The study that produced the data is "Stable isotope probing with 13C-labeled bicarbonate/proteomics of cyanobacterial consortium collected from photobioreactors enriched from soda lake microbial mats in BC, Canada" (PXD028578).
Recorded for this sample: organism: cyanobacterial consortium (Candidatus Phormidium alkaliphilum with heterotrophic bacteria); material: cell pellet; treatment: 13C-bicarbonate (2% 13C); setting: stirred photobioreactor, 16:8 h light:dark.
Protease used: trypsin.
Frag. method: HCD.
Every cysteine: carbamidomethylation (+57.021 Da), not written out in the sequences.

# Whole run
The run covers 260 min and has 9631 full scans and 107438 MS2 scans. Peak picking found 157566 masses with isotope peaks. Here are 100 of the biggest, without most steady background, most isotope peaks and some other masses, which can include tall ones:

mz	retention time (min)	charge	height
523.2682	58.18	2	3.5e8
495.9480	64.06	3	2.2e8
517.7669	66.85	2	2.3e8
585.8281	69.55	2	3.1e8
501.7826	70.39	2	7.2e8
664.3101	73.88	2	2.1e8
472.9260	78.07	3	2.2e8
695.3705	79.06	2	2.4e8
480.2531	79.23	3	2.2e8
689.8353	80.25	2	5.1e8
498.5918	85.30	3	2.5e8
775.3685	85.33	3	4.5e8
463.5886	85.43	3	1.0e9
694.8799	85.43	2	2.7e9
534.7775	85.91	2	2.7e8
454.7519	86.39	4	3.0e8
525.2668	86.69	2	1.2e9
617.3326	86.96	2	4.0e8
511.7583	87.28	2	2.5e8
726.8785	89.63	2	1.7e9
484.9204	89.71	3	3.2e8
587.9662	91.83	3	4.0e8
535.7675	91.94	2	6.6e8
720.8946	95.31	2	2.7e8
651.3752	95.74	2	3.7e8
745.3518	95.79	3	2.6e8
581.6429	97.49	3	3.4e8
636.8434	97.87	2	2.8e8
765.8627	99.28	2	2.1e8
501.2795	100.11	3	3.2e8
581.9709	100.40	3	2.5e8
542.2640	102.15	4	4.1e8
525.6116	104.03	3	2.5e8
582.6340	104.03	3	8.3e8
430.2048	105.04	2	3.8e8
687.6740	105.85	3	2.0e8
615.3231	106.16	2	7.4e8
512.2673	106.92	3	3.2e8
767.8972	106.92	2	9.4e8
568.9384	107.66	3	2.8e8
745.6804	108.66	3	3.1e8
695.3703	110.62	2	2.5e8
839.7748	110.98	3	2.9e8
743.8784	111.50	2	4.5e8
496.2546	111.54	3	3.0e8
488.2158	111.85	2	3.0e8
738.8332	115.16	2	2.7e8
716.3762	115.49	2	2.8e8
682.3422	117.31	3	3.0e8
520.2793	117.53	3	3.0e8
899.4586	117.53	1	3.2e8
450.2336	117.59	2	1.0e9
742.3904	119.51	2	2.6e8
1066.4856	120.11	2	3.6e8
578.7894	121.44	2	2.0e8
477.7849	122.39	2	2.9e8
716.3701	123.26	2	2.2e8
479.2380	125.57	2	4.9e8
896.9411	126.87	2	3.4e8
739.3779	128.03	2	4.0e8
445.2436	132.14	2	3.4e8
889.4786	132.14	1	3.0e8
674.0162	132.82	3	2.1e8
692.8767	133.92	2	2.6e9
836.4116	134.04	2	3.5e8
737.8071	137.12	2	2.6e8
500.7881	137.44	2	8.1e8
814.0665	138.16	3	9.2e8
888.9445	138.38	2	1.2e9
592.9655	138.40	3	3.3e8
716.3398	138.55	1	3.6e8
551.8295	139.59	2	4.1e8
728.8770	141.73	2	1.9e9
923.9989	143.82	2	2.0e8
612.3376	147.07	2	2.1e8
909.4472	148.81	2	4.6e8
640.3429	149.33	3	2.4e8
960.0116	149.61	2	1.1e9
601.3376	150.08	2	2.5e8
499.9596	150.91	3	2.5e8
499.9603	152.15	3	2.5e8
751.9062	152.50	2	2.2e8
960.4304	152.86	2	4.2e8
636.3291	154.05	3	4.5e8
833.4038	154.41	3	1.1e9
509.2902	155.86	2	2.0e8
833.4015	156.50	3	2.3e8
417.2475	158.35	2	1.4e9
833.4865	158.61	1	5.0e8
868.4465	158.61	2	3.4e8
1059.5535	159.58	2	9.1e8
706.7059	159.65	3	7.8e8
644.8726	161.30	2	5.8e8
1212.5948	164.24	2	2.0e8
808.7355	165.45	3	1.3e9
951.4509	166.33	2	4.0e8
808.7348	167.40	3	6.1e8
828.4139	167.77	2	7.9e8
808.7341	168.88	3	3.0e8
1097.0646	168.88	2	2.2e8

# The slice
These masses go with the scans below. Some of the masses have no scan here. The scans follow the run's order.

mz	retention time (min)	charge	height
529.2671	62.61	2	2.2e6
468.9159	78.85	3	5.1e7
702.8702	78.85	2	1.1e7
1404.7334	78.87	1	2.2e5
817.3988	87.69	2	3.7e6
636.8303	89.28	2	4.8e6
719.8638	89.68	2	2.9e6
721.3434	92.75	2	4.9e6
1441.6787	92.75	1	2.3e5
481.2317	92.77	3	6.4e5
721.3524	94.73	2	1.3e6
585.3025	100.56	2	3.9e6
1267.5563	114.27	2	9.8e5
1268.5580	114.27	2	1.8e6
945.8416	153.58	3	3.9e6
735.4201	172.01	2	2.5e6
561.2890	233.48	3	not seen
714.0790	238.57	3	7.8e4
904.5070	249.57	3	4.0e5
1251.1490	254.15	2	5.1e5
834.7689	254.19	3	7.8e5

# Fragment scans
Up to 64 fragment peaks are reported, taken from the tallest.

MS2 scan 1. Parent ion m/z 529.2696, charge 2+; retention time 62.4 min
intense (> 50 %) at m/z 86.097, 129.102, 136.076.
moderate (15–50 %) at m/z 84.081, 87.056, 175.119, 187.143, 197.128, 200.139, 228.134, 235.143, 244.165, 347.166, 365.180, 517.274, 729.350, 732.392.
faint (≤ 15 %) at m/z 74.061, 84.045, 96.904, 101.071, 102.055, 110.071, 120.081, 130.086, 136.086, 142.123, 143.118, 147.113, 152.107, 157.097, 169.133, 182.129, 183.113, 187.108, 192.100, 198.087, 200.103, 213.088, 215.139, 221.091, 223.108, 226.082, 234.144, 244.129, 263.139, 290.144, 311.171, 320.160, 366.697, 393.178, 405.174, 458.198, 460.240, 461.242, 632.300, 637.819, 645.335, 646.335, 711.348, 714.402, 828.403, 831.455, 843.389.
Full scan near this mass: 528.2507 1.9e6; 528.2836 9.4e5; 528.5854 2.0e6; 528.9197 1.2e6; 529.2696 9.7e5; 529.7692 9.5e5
Peptide call: LTNPDGIGDR
Confidence: near certain
Peak identities: 175.12 = y1 +R, 290.14 = y2 +D, 347.17 = y3 +G, 517.27 = y5 +GI, 632.30 = y6 +D, 729.35 = y7 +P, 365.18 = y7 2+, 843.39 = y8 +N, 215.14 = b2 +LT, 711.35 = y7-H2O, 197.13 = b2-H2O, 311.17 = b3-H2O, 187.14 = a2, 228.13 = int(GIG), 74.06 = immonium T, 86.10 = immonium L/I, 87.06 = immonium N

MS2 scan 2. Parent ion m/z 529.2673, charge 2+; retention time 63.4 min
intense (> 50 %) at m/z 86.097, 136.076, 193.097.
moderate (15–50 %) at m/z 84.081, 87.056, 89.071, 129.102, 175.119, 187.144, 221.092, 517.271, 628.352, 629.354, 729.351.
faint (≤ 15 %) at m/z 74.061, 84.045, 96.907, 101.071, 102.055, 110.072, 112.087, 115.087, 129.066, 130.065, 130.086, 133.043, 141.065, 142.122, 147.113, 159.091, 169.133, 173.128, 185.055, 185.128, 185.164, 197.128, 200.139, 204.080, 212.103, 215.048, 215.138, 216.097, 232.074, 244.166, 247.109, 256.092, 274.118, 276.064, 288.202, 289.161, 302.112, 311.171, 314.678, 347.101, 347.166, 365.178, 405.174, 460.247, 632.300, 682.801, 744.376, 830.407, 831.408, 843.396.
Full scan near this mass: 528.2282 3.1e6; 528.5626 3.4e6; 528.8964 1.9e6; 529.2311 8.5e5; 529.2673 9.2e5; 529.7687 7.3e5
The same precursor as scan 1. Recurring here: that scan's b2, y1, y3, y5, y6, y7, y7 2+ and y8.
Peptide call: LTNPDGIGDR
Confidence: near certain
Peak identities: 175.12 = y1 +R, 347.17 = y3 +GD, 460.25 = y4 +I, 517.27 = y5 +G, 632.30 = y6 +D, 729.35 = y7 +P, 365.18 = y7 2+, 843.40 = y8 +N, 215.14 = b2 +LT, 197.13 = b2-H2O, 311.17 = b3-H2O, 187.14 = a2, 74.06 = immonium T, 86.10 = immonium L/I, 87.06 = immonium N, 112.09 = immonium R-NH3

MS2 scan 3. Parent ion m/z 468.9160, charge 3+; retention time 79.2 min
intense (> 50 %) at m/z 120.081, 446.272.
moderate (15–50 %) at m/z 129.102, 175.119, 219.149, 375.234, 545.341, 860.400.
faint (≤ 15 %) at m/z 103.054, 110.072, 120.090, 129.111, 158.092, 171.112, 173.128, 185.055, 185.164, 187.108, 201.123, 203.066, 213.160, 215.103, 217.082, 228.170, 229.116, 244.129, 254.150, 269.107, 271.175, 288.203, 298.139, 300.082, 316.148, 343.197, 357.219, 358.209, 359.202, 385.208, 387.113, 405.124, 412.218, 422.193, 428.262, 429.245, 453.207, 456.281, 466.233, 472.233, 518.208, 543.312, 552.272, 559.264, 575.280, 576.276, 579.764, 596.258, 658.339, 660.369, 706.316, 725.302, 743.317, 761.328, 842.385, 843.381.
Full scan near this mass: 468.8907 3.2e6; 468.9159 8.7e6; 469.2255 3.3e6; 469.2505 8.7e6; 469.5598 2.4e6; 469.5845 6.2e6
Peptide call: VKDLSDSDVASLR
Confidence: very likely
Peak identities: 175.12 = y1 +R, 288.20 = y2 +L, 375.23 = y3 +S, 446.27 = y4 +A, 545.34 = y5 +V, 660.37 = y6 +D, 228.17 = b2 +VK, 343.20 = b3 +D, 456.28 = b4 +L, 543.31 = b5 +S, 658.34 = b6 +D, 860.40 = b8 +SD, 158.09 = y1-NH3, 271.18 = y2-NH3, 358.21 = y3-NH3, 428.26 = y4-H2O, 429.25 = y4-NH3, 842.39 = b8-H2O, 422.19 = b8-NH3 2+, 171.11 = int(VA), 173.13 = int(LS-CO), 185.06 = int(SD-H2O), 187.11 = int(DV-CO), 201.12 = int(LS), 203.07 = int(SD), 215.10 = int(DV), 229.12 = int(DL), 244.13 = int(KD), 298.14 = int(DLS-H2O), 316.15 = int(DLS), 405.12 = int(SDSD)

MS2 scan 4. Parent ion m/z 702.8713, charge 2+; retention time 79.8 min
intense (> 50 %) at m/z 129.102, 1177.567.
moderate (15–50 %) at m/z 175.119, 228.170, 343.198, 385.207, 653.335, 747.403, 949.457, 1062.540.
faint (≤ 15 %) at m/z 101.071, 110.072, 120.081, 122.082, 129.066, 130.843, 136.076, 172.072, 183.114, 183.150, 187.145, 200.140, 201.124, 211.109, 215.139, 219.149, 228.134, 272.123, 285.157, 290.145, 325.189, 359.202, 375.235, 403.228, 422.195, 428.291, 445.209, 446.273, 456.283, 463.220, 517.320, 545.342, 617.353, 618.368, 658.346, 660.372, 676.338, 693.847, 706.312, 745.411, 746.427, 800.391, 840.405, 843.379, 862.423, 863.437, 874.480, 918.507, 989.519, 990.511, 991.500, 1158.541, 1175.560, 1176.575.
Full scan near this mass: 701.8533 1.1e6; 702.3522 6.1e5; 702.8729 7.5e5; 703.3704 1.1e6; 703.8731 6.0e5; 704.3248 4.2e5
The same neutral mass as scan 3, at another charge. The peaks in common include scan 3's b3, b4, b6, y1, y3, y4, y5 and y6.
Peptide call: VKDLSDSDVASLR
Confidence: near certain
Peak identities: 175.12 = y1 +R, 375.24 = y3 +SL, 446.27 = y4 +A, 545.34 = y5 +V, 660.37 = y6 +D, 747.40 = y7 +S, 862.42 = y8 +D, 949.46 = y9 +S, 1062.54 = y10 +L, 1177.57 = y11 +D, 653.34 = y12 2+ +K, 228.17 = b2 +VK, 343.20 = b3 +D, 456.28 = b4 +L, 658.35 = b6 +SD, 325.19 = b3-H2O, 843.38 = b8-NH3, 422.20 = b8-NH3 2+, 183.11 = int(LS-H2O), 201.12 = int(LS)

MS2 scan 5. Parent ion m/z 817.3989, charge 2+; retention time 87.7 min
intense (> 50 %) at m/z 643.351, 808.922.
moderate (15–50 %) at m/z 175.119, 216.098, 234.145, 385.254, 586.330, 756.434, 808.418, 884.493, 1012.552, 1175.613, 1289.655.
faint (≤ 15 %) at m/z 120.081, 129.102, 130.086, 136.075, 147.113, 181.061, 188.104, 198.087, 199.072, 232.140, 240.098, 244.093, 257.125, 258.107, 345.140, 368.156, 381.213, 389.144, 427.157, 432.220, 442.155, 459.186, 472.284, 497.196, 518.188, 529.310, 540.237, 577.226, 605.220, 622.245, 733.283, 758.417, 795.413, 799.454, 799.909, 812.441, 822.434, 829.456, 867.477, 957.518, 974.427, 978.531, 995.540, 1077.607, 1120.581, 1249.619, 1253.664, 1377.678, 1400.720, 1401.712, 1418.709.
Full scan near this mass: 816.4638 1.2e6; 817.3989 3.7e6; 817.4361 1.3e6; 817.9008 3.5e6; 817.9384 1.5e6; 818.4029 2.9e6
Peptide call: SQENYQQIGGGSPLR
Confidence: near certain
Peak identities: 175.12 = y1 +R, 385.25 = y3 +PL, 472.28 = y4 +S, 529.31 = y5 +G, 586.33 = y6 +G, 643.35 = y7 +G, 756.43 = y8 +I, 884.49 = y9 +Q, 1012.55 = y10 +Q, 1175.61 = y11 +Y, 1289.66 = y12 +N, 1418.71 = y13 +E, 216.10 = b2 +SQ, 345.14 = b3 +E, 459.19 = b4 +N, 622.25 = b5 +Y, 198.09 = b2-H2O, 199.07 = b2-NH3, 442.16 = b4-NH3, 605.22 = b5-NH3, 733.28 = b6-NH3, 974.43 = b8-NH3, 188.10 = a2, 240.10 = int(QE-H2O), 244.09 = int(EN), 257.13 = int(QQ), 258.11 = int(QE), 136.08 = immonium Y

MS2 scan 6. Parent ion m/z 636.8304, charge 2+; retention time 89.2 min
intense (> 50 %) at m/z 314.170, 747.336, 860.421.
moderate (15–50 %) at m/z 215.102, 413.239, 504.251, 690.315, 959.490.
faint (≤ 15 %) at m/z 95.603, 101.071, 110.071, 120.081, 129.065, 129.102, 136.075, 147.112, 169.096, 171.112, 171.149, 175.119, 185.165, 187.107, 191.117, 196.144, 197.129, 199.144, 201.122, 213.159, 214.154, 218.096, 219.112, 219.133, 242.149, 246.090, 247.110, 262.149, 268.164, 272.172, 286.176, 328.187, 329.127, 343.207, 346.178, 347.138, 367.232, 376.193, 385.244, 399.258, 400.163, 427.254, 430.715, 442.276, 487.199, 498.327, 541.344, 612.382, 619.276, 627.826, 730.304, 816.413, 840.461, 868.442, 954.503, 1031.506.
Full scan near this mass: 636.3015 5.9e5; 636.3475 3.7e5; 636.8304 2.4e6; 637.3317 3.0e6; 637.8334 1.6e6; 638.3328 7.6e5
Peptide call: VDVVIGADGANSR
Confidence: near certain
Peak identities: 175.12 = y1 +R, 262.15 = y2 +S, 376.19 = y3 +N, 504.25 = y5 +GA, 619.28 = y6 +D, 690.32 = y7 +A, 747.34 = y8 +G, 860.42 = y9 +I, 430.72 = y9 2+, 959.49 = y10 +V, 215.10 = b2 +VD, 314.17 = b3 +V, 413.24 = b4 +V, 730.30 = y8-NH3, 187.11 = a2, 286.18 = a3, 385.24 = a4, 627.83 = prec-H2O 2+, 101.07 = int(GA-CO), 129.07 = int(GA), 171.11 = int(IG), 171.15 = int(VV-CO), 185.17 = int(VI-CO), 199.14 = int(VV), 213.16 = int(VI), 242.15 = int(IGA), 427.25 = int(DVVI)

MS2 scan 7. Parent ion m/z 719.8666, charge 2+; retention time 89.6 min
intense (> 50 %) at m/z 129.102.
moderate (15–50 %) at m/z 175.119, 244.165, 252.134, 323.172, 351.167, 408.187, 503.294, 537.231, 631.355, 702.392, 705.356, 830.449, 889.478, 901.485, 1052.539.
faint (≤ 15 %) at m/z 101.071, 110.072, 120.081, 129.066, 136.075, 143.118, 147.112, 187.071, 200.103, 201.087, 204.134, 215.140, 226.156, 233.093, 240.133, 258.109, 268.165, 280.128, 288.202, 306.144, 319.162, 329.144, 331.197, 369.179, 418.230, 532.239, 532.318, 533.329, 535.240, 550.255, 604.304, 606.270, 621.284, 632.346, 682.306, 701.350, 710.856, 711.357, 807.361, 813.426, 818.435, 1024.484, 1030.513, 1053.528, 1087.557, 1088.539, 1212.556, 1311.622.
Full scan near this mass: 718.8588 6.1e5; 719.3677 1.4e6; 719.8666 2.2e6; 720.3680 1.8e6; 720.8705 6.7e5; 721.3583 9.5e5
Peptide call: EEKYAITWSSPK
Confidence: near certain
Peak identities: 147.11 = y1 +K, 244.17 = y2 +P, 331.20 = y3 +S, 418.23 = y4 +S, 604.30 = y5 +W, 705.36 = y6 +T, 818.44 = y7 +I, 889.48 = y8 +A, 1052.54 = y9 +Y, 550.26 = b4, 621.28 = b5 +A, 129.10 = y1-H2O, 226.16 = y2-H2O, 369.18 = b3-H2O, 532.24 = b4-H2O, 710.86 = prec-H2O 2+, 711.36 = prec-NH3 2+, 136.08 = immonium Y

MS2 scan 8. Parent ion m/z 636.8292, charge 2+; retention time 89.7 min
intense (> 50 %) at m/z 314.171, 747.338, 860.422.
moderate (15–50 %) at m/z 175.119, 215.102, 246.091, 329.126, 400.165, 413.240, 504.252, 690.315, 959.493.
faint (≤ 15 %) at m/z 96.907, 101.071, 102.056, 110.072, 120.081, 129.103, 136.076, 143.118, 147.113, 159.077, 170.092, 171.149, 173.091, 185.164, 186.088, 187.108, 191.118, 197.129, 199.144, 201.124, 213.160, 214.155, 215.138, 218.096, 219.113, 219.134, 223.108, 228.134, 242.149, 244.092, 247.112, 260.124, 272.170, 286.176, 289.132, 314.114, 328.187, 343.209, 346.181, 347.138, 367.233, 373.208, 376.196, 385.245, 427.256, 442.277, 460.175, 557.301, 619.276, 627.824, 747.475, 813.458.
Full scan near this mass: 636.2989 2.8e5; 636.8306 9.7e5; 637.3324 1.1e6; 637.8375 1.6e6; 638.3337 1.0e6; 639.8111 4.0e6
Same precursor as scan 6. The peaks in common include scan 6's y1, y3, y5, y6, y7, y8, y9 and y10.
Peptide call: VDVVIGADGANSR
Confidence: near certain
Peak identities: 175.12 = y1 +R, 376.20 = y3 +NS, 504.25 = y5 +GA, 619.28 = y6 +D, 690.32 = y7 +A, 747.34 = y8 +G, 860.42 = y9 +I, 959.49 = y10 +V, 215.10 = b2 +VD, 314.17 = b3 +V, 413.24 = b4 +V, 187.11 = a2, 286.18 = a3, 385.25 = a4, 627.82 = prec-H2O 2+, 171.15 = int(VV-CO), 185.16 = int(VI-CO), 186.09 = int(AN), 199.14 = int(VV), 213.16 = int(VI), 242.15 = int(IGA), 244.09 = int(GAD), 427.26 = int(DVVI)

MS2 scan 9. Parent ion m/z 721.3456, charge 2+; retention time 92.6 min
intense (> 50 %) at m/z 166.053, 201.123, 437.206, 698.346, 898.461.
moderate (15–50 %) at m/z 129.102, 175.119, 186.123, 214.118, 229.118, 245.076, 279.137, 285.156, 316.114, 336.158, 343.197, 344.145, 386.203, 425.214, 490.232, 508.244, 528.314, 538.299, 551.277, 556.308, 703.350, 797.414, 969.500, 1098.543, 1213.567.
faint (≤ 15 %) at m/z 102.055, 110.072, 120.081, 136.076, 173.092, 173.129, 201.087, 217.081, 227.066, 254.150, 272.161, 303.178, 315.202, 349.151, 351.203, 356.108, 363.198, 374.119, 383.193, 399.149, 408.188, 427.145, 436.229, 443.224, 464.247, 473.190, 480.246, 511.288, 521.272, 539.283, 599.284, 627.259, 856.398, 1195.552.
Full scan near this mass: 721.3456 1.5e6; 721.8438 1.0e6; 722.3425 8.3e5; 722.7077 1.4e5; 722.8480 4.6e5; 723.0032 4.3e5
Peptide call: VEDEATVFSTSTR
Confidence: near certain
Peak identities: 175.12 = y1 +R, 363.20 = y3 +ST, 464.25 = y4 +T, 551.28 = y5 +S, 698.35 = y6 +F, 797.41 = y7 +V, 898.46 = y8 +T, 969.50 = y9 +A, 1098.54 = y10 +E, 1213.57 = y11 +D, 229.12 = b2 +VE, 344.15 = b3 +D, 473.19 = b4 +E, 1195.55 = y11-H2O, 627.26 = b6-H2O, 201.12 = a2, 173.09 = int(AT), 201.09 = int(EA), 217.08 = int(ED-CO), 227.07 = int(ED-H2O), 245.08 = int(ED), 254.15 = int(ATV-H2O), 272.16 = int(ATV), 316.11 = int(DEA), 356.11 = int(EDE-H2O), 374.12 = int(EDE), 102.06 = immonium E, 120.08 = immonium F

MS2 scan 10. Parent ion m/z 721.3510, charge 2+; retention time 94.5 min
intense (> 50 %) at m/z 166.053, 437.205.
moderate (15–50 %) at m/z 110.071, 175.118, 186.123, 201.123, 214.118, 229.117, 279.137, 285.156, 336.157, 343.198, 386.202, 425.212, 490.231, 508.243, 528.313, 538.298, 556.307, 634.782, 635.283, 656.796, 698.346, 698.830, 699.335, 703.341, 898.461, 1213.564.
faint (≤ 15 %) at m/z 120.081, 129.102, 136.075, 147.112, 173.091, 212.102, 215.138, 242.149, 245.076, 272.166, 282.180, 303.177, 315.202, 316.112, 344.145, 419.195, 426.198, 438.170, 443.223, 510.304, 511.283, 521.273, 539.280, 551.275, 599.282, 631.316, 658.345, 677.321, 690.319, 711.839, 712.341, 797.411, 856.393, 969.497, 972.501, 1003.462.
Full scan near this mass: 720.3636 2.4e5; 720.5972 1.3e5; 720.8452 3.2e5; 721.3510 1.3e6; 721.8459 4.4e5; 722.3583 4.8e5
Same precursor as scan 9, but 2 min later. Recurring here: scan 9's b3, y1, y5, y6, y7, y8, y9 and y11.
Peptide call: VEDEATVFSTSTR
Confidence: very likely
Peak identities: 175.12 = y1 +R, 551.28 = y5, 698.35 = y6 +F, 797.41 = y7 +V, 898.46 = y8 +T, 969.50 = y9 +A, 1213.56 = y11 +DE, 229.12 = b2 +VE, 344.15 = b3 +D, 201.12 = a2, 712.34 = prec-H2O 2+, 120.08 = immonium F

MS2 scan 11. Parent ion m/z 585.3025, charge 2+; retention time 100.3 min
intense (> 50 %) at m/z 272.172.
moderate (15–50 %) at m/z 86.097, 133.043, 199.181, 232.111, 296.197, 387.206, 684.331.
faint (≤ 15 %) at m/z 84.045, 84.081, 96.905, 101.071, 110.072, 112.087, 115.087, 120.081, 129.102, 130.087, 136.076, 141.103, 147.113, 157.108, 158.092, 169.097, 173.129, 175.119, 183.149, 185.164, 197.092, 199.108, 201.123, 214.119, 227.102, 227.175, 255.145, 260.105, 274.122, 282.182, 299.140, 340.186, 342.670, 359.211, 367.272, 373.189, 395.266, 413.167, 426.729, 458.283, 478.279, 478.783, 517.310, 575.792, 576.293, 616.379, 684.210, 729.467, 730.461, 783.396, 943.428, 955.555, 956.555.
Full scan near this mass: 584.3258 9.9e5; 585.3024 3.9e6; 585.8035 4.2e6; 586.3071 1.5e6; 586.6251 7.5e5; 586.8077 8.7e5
Peptide call: LLCVPAEDPR
Confidence: near certain
Peak identities: 175.12 = y1 +R, 272.17 = y2 +P, 684.33 = y6, 342.67 = y6 2+, 943.43 = y8 +CV, 227.18 = b2 +LL, 387.21 = b3 +C, 157.11 = y1-H2O, 158.09 = y1-NH3, 255.15 = y2-NH3, 199.18 = a2, 359.21 = a3, 576.29 = prec-H2O 2+, 141.10 = int(PA-CO), 169.10 = int(PA), 232.11 = int(CV-CO), 260.11 = int(CV), 274.12 = int(LC), 373.19 = int(LCV), 413.17 = int(PAED), 84.05 = immonium E-H2O, 86.10 = immonium L/I, 112.09 = immonium R-NH3, 133.04 = immonium C(cam)

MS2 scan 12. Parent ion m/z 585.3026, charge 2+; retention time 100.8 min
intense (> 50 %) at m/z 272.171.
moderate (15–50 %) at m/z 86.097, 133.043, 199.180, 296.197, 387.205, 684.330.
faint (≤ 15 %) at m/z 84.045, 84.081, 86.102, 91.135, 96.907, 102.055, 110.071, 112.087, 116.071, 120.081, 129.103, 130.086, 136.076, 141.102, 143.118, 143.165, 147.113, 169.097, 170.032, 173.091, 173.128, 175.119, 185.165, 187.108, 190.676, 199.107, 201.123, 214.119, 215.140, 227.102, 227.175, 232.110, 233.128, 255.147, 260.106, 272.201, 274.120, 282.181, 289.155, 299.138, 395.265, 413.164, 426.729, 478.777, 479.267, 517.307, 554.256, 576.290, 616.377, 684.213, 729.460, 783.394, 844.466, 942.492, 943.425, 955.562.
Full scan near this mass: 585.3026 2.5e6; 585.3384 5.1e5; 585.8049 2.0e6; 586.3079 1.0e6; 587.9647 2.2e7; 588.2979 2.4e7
Same precursor as scan 11. The peaks in common include scan 11's b2, b3, y1, y2, y6 and y8.
Peptide call: LLCVPAEDPR
Confidence: near certain
Peak identities: 175.12 = y1 +R, 272.17 = y2 +P, 684.33 = y6, 943.43 = y8 +CV, 227.18 = b2 +LL, 387.21 = b3 +C, 255.15 = y2-NH3, 199.18 = a2, 141.10 = int(PA-CO), 169.10 = int(PA), 232.11 = int(CV-CO), 260.11 = int(CV), 274.12 = int(LC), 413.16 = int(PAED), 84.05 = immonium E-H2O, 86.10 = immonium L/I, 102.06 = immonium E, 112.09 = immonium R-NH3, 133.04 = immonium C(cam)

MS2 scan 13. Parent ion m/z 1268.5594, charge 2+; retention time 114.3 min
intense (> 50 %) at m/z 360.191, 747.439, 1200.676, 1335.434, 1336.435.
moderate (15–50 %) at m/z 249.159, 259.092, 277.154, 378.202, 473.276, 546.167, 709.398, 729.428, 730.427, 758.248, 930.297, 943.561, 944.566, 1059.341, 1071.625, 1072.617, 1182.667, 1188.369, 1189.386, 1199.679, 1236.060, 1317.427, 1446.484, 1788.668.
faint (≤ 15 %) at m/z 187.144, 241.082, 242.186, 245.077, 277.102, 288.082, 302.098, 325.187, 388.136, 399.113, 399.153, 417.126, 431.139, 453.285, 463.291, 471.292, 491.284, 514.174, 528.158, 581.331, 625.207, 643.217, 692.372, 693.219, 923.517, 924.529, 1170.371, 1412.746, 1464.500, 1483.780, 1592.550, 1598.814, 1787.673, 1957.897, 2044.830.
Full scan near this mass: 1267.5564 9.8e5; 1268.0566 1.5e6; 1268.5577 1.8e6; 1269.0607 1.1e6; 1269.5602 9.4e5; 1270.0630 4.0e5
Peptide call: YLTIKQPVQQ[Deamidated]PDADDEDGDEEE selected as M+1
Confidence: toss-up
Other possibilities: YLTIKQPVQ[Deamidated]QPDADDEDGDEEE selected as M+1 (long shot); YLTIKQPVQQPDADDEDGDEEE selected as M+2 (long shot)
Peak identities, taking the likeliest candidate: 277.10 = y2 +EE, 693.22 = y6, 1335.43 = y12, 1464.50 = y13 +Q[Deamidated], 1592.55 = y14 +Q, 1788.67 = y16 +PV, 2044.83 = y18 +KQ, 277.15 = b2 +YL, 378.20 = b3 +T, 491.28 = b4 +I, 747.44 = b6 +KQ, 943.56 = b8 +PV, 1071.63 = b9 +Q, 1200.68 = b10 +Q[Deamidated], 1412.75 = b12 +PD, 1483.78 = b13 +A, 1598.81 = b14 +D, 1957.90 = b17 +DED, 259.09 = y2-H2O, 388.14 = y3-H2O, 1317.43 = y12-H2O, 1446.48 = y13-H2O, 360.19 = b3-H2O, 473.28 = b4-H2O, 729.43 = b6-H2O, 730.43 = b6-NH3, 1182.67 = b10-H2O, 249.16 = a2, 463.29 = a4, 242.19 = int(IK), 245.08 = int(DE), 288.08 = int(DGD), 302.10 = int(DAD), 325.19 = int(QPV), 399.15 = int(PDAD), 417.13 = int(DADD), 431.14 = int(ADDE), 453.29 = int(KQPV), 471.29 = int(TIKQ), 643.22 = int(PDADDE), 944.57 = b8 iso1, 1336.44 = y12 iso1

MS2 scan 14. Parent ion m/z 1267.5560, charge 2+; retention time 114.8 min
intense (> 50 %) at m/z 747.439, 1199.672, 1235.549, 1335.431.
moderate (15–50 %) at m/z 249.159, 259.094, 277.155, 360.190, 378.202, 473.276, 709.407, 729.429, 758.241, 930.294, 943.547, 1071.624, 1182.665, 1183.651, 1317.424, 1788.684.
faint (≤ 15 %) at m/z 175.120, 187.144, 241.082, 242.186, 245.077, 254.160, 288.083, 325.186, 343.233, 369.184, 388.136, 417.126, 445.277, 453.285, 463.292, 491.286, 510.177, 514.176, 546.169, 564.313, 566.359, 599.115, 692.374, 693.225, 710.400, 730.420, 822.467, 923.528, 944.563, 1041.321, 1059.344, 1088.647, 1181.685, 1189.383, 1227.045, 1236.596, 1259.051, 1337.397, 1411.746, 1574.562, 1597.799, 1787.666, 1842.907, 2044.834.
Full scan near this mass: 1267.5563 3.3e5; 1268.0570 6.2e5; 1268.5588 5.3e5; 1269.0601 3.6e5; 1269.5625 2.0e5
Peptide call: YLTIKQPVQQPDADDEDGDEEE
Confidence: very likely
Peak identities: 693.23 = y6, 1335.43 = y12, 1787.67 = y16, 277.16 = b2 +YL, 378.20 = b3 +T, 491.29 = b4 +I, 747.44 = b6 +KQ, 943.55 = b8 +PV, 1071.62 = b9 +Q, 1199.67 = b10 +Q, 1411.75 = b12 +PD, 1597.80 = b14 +AD, 259.09 = y2-H2O, 388.14 = y3-H2O, 1317.42 = y12-H2O, 360.19 = b3-H2O, 473.28 = b4-H2O, 729.43 = b6-H2O, 730.42 = b6-NH3, 1181.69 = b10-H2O, 1182.67 = b10-NH3, 249.16 = a2, 463.29 = a4, 1259.05 = prec-NH3 2+, 242.19 = int(IK), 245.08 = int(DE), 288.08 = int(DGD), 325.19 = int(QPV), 343.23 = int(TIK), 417.13 = int(DADD), 453.29 = int(KQPV), 514.18 = int(PDADD), 1788.68 = y16 iso1

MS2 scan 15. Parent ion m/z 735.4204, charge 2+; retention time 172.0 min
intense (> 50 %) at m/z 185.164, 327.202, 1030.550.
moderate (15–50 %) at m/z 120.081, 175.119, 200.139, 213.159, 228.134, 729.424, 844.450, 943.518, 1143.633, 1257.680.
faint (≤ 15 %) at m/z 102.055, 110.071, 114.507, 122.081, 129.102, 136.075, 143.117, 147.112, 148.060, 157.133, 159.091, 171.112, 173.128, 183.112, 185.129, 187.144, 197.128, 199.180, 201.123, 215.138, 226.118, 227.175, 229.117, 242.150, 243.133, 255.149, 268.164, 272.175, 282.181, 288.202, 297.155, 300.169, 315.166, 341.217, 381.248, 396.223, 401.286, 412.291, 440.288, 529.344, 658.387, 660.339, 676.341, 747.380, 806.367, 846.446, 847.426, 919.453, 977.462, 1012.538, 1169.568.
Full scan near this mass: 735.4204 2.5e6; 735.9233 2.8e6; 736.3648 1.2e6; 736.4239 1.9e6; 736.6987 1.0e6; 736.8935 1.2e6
Peptide call: VLNISVDAEQLLR
Confidence: near certain
Peak identities: 175.12 = y1 +R, 288.20 = y2 +L, 401.29 = y3 +L, 529.34 = y4 +Q, 658.39 = y5 +E, 729.42 = y6 +A, 844.45 = y7 +D, 943.52 = y8 +V, 1030.55 = y9 +S, 1143.63 = y10 +I, 1257.68 = y11 +N, 213.16 = b2 +VL, 327.20 = b3 +N, 440.29 = b4 +I, 1012.54 = y9-H2O, 185.16 = a2, 412.29 = a4, 173.13 = int(IS-CO), 183.11 = int(IS-H2O), 199.18 = int(LL-CO), 200.14 = int(LN-CO), 201.12 = int(IS), 227.18 = int(LL), 228.13 = int(LN), 242.15 = int(QL), 297.16 = int(NIS-H2O), 315.17 = int(NIS), 341.22 = int(LNI), 102.06 = immonium E

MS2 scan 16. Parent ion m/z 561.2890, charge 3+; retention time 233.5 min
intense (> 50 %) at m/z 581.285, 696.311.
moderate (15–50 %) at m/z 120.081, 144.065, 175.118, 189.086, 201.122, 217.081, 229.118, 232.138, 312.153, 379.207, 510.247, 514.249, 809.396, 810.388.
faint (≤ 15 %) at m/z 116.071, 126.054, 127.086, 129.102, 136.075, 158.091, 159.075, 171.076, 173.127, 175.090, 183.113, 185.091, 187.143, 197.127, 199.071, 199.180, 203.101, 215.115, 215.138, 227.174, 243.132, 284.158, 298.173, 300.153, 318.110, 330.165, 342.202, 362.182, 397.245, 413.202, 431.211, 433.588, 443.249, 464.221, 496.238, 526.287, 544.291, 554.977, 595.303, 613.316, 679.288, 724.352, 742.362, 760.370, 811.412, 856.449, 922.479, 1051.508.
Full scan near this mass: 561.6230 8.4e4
Peptide call: DTLTTVEILDAMFGR
Confidence: near certain
Peak identities: 175.12 = y1 +R, 232.14 = y2 +G, 379.21 = y3 +F, 510.25 = y4 +M, 581.29 = y5 +A, 696.31 = y6 +D, 809.40 = y7 +L, 922.48 = y8 +I, 217.08 = b2 +DT, 330.17 = b3 +L, 431.21 = b4 +T, 760.37 = b7 +TVE, 158.09 = y1-NH3, 215.12 = y2-NH3, 362.18 = y3-NH3, 679.29 = y6-NH3, 199.07 = b2-H2O, 312.15 = b3-H2O, 413.20 = b4-H2O, 514.25 = b5-H2O, 613.32 = b6-H2O, 742.36 = b7-H2O, 189.09 = a2, 173.13 = int(TV-CO), 183.11 = int(TV-H2O), 185.09 = int(TT-H2O), 187.14 = int(TL-CO), 197.13 = int(TL-H2O), 199.18 = int(IL-CO), 201.12 = int(TV), 203.10 = int(TT), 215.14 = int(TL), 227.17 = int(IL), 229.12 = int(VE), 243.13 = int(EI), 300.15 = int(LDA), 318.11 = int(DAM), 342.20 = int(VEI), 443.25 = int(TVEI), 120.08 = immonium F

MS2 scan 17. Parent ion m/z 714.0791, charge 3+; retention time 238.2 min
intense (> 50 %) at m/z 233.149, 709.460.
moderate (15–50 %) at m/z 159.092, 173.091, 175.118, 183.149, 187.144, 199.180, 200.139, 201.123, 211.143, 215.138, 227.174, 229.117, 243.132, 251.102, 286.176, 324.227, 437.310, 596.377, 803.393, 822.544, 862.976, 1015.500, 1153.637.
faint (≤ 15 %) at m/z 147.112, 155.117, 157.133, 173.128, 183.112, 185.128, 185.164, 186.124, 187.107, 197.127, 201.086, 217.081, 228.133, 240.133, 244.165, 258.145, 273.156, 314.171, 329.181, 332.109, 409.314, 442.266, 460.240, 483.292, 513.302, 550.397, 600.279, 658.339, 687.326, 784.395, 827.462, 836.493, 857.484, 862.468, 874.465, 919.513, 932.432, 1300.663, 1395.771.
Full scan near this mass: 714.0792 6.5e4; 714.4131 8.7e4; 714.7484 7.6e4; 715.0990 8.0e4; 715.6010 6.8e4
Peptide call: SGKPLLIISEDIEKEALATL
Confidence: very likely
Peak identities: 233.15 = y2 +TL, 273.16 = b3 +SGK, 483.29 = b5 +PL, 596.38 = b6 +L, 709.46 = b7 +I, 822.54 = b8 +I, 1153.64 = b11 +SED, 1395.77 = b13 +IE, 862.47 = b16 2+ +KEA, 215.14 = y2-H2O, 286.18 = y3-H2O, 1300.66 = y12-H2O, 314.17 = int(EAL), 324.23 = int(PLL), 329.18 = int(KEA), 332.11 = int(SED), 437.31 = int(PLLI), 442.27 = int(KEAL), 550.40 = int(PLLII)

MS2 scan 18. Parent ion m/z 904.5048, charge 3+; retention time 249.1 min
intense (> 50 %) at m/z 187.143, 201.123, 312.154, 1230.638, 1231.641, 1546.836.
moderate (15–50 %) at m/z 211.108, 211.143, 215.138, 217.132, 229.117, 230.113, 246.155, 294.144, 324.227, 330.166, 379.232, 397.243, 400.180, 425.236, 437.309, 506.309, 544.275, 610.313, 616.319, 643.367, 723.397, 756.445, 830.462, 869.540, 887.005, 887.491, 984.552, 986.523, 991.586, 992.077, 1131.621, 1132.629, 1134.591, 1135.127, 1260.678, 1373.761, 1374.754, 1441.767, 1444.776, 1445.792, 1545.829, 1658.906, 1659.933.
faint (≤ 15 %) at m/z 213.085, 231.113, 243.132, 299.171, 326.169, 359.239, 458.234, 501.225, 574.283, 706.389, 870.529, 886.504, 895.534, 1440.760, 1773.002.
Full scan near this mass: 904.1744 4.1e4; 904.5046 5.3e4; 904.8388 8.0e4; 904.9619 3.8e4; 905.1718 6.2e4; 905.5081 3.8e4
Peptide call: EVTLGNDPILLTALEFDLLHFLAR selected as M+1
Confidence: very likely
Other possibilities: EVTLGN[Deamidated]DPILLTALEFDLLHFLAR (long shot)
Peak identities, taking the likeliest candidate: 246.16 = y2 +AR, 359.24 = y3 +L, 506.31 = y4 +F, 643.37 = y5 +H, 756.45 = y6 +L, 869.54 = y7 +L, 984.55 = y8 +D, 1131.62 = y9 +F, 1260.68 = y10 +E, 1373.76 = y11 +L, 1444.78 = y12 +A, 1545.83 = y13 +T, 1658.91 = y14 +L, 886.50 = y15 2+ +L, 991.59 = y17 2+ +PI, 229.12 = b2 +EV, 330.17 = b3 +T, 211.11 = b2-H2O, 312.15 = b3-H2O, 425.24 = b4-H2O, 201.12 = a2, 324.23 = int(PIL), 326.17 = int(DPI), 400.18 = int(LGND), 437.31 = int(PILL), 887.01 = y15 2+ iso1, 1132.63 = y9 iso1, 1374.75 = y11 iso1, 1546.84 = y13 iso1

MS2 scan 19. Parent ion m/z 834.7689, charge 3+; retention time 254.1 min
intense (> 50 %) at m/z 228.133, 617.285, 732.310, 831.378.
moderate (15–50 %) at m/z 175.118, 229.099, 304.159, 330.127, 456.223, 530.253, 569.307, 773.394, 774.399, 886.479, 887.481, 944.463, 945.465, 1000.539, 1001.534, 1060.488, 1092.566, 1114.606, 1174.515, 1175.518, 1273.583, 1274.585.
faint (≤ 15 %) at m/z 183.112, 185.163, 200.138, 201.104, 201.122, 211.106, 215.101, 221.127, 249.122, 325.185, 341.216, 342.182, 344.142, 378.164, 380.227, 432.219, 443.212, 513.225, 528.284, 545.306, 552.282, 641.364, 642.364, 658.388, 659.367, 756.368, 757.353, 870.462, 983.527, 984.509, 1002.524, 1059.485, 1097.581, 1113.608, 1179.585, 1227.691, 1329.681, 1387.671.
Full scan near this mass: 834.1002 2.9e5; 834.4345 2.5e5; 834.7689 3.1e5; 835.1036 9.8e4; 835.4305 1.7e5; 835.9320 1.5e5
Peptide call: LNPMIGFLNLLVDDIVDSPEER selected as M+3
Confidence: near certain
Peak identities: 175.12 = y1 +R, 304.16 = y2 +E, 530.25 = y4 +PE, 617.29 = y5 +S, 732.31 = y6 +D, 831.38 = y7 +V, 944.46 = y8 +I, 1059.49 = y9 +D, 1174.52 = y10 +D, 1273.58 = y11 +V, 228.13 = b2 +LN, 325.19 = b3 +P, 456.22 = b4 +M, 569.31 = b5 +I, 773.39 = b7 +GF, 886.48 = b8 +L, 1113.61 = b10 +NL, 513.23 = y4-NH3, 211.11 = b2-NH3, 552.28 = b5-NH3, 756.37 = b7-NH3, 200.14 = a2, 201.10 = int(PM-CO), 215.10 = int(VD), 229.10 = int(PM), 330.13 = int(VDD), 341.22 = int(LNL), 342.18 = int(PMI), 344.14 = int(DDI), 432.22 = int(GFLN), 443.21 = int(LVDD), 774.40 = b7 iso1, 887.48 = b8 iso1, 945.47 = y8 iso1, 1060.49 = y9 iso1, 1114.61 = b10 iso1, 1175.52 = y10 iso1, 1274.59 = y11 iso1

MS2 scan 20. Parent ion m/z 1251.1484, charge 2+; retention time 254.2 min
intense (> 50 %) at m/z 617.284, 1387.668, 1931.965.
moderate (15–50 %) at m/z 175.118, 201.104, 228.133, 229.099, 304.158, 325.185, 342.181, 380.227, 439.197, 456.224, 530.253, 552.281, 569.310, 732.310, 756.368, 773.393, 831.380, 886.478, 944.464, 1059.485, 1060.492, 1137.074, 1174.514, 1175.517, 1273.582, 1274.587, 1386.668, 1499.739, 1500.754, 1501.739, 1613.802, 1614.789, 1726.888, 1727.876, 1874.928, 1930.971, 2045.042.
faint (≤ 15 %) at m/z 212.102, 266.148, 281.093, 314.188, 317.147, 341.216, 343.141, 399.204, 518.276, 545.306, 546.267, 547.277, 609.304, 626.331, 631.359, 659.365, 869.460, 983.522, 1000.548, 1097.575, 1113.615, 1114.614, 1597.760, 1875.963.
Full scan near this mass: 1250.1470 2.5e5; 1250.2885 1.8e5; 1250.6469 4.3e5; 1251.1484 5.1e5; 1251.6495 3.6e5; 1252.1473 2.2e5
Peptide call: LNPMIGFLN[Deamidated]LLVDDIVDSPEER selected as M+1
Confidence: likely
Other possibilities: LNPMIGFLNLLVDDIVDSPEER selected as M+2 (long shot)
Peak identities, taking the likeliest candidate: 175.12 = y1 +R, 304.16 = y2 +E, 530.25 = y4 +PE, 617.28 = y5 +S, 732.31 = y6 +D, 831.38 = y7 +V, 944.46 = y8 +I, 1059.49 = y9 +D, 1174.51 = y10 +D, 1273.58 = y11 +V, 1386.67 = y12 +L, 1499.74 = y13 +L, 1614.79 = y14 +N[Deamidated], 1727.88 = y15 +L, 1874.93 = y16 +F, 1931.97 = y17 +G, 2045.04 = y18 +I, 1137.07 = y20 2+ +PM, 228.13 = b2 +LN, 325.19 = b3 +P, 456.22 = b4 +M, 569.31 = b5 +I, 626.33 = b6 +G, 773.39 = b7 +F, 886.48 = b8 +L, 1597.76 = y14-NH3, 439.20 = b4-NH3, 552.28 = b5-NH3, 609.30 = b6-NH3, 756.37 = b7-NH3, 869.46 = b8-NH3, 1097.58 = b10-NH3, 201.10 = int(PM-CO), 212.10 = int(NP), 229.10 = int(PM), 342.18 = int(PMI), 343.14 = int(NPM), 399.20 = int(PMIG), 1060.49 = y9 iso1, 1175.52 = y10 iso1, 1274.59 = y11 iso1, 1387.67 = y12 iso1, 1500.75 = y13 iso1

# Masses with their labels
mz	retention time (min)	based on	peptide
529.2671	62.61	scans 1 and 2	LTNPDGIGDR
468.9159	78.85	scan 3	VKDLSDSDVASLR
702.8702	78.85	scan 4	VKDLSDSDVASLR
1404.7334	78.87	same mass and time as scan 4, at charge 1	VKDLSDSDVASLR
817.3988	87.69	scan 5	SQENYQQIGGGSPLR
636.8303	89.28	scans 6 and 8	VDVVIGADGANSR
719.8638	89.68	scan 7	EEKYAITWSSPK
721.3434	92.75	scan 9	VEDEATVFSTSTR
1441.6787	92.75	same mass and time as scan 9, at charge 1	VEDEATVFSTSTR
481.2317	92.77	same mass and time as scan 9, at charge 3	VEDEATVFSTSTR
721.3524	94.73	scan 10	VEDEATVFSTSTR
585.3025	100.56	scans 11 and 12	LLCVPAEDPR
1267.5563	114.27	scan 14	YLTIKQPVQQPDADDEDGDEEE
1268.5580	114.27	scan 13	YLTIKQPVQQ[Deamidated]PDADDEDGDEEE selected as M+1 (uncertain)
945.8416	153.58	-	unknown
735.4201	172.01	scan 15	VLNISVDAEQLLR
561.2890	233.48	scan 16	DTLTTVEILDAMFGR
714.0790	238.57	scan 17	SGKPLLIISEDIEKEALATL
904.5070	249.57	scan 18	EVTLGNDPILLTALEFDLLHFLAR selected as M+1
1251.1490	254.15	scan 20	LNPMIGFLN[Deamidated]LLVDDIVDSPEER selected as M+1 (uncertain)
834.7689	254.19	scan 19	LNPMIGFLNLLVDDIVDSPEER selected as M+3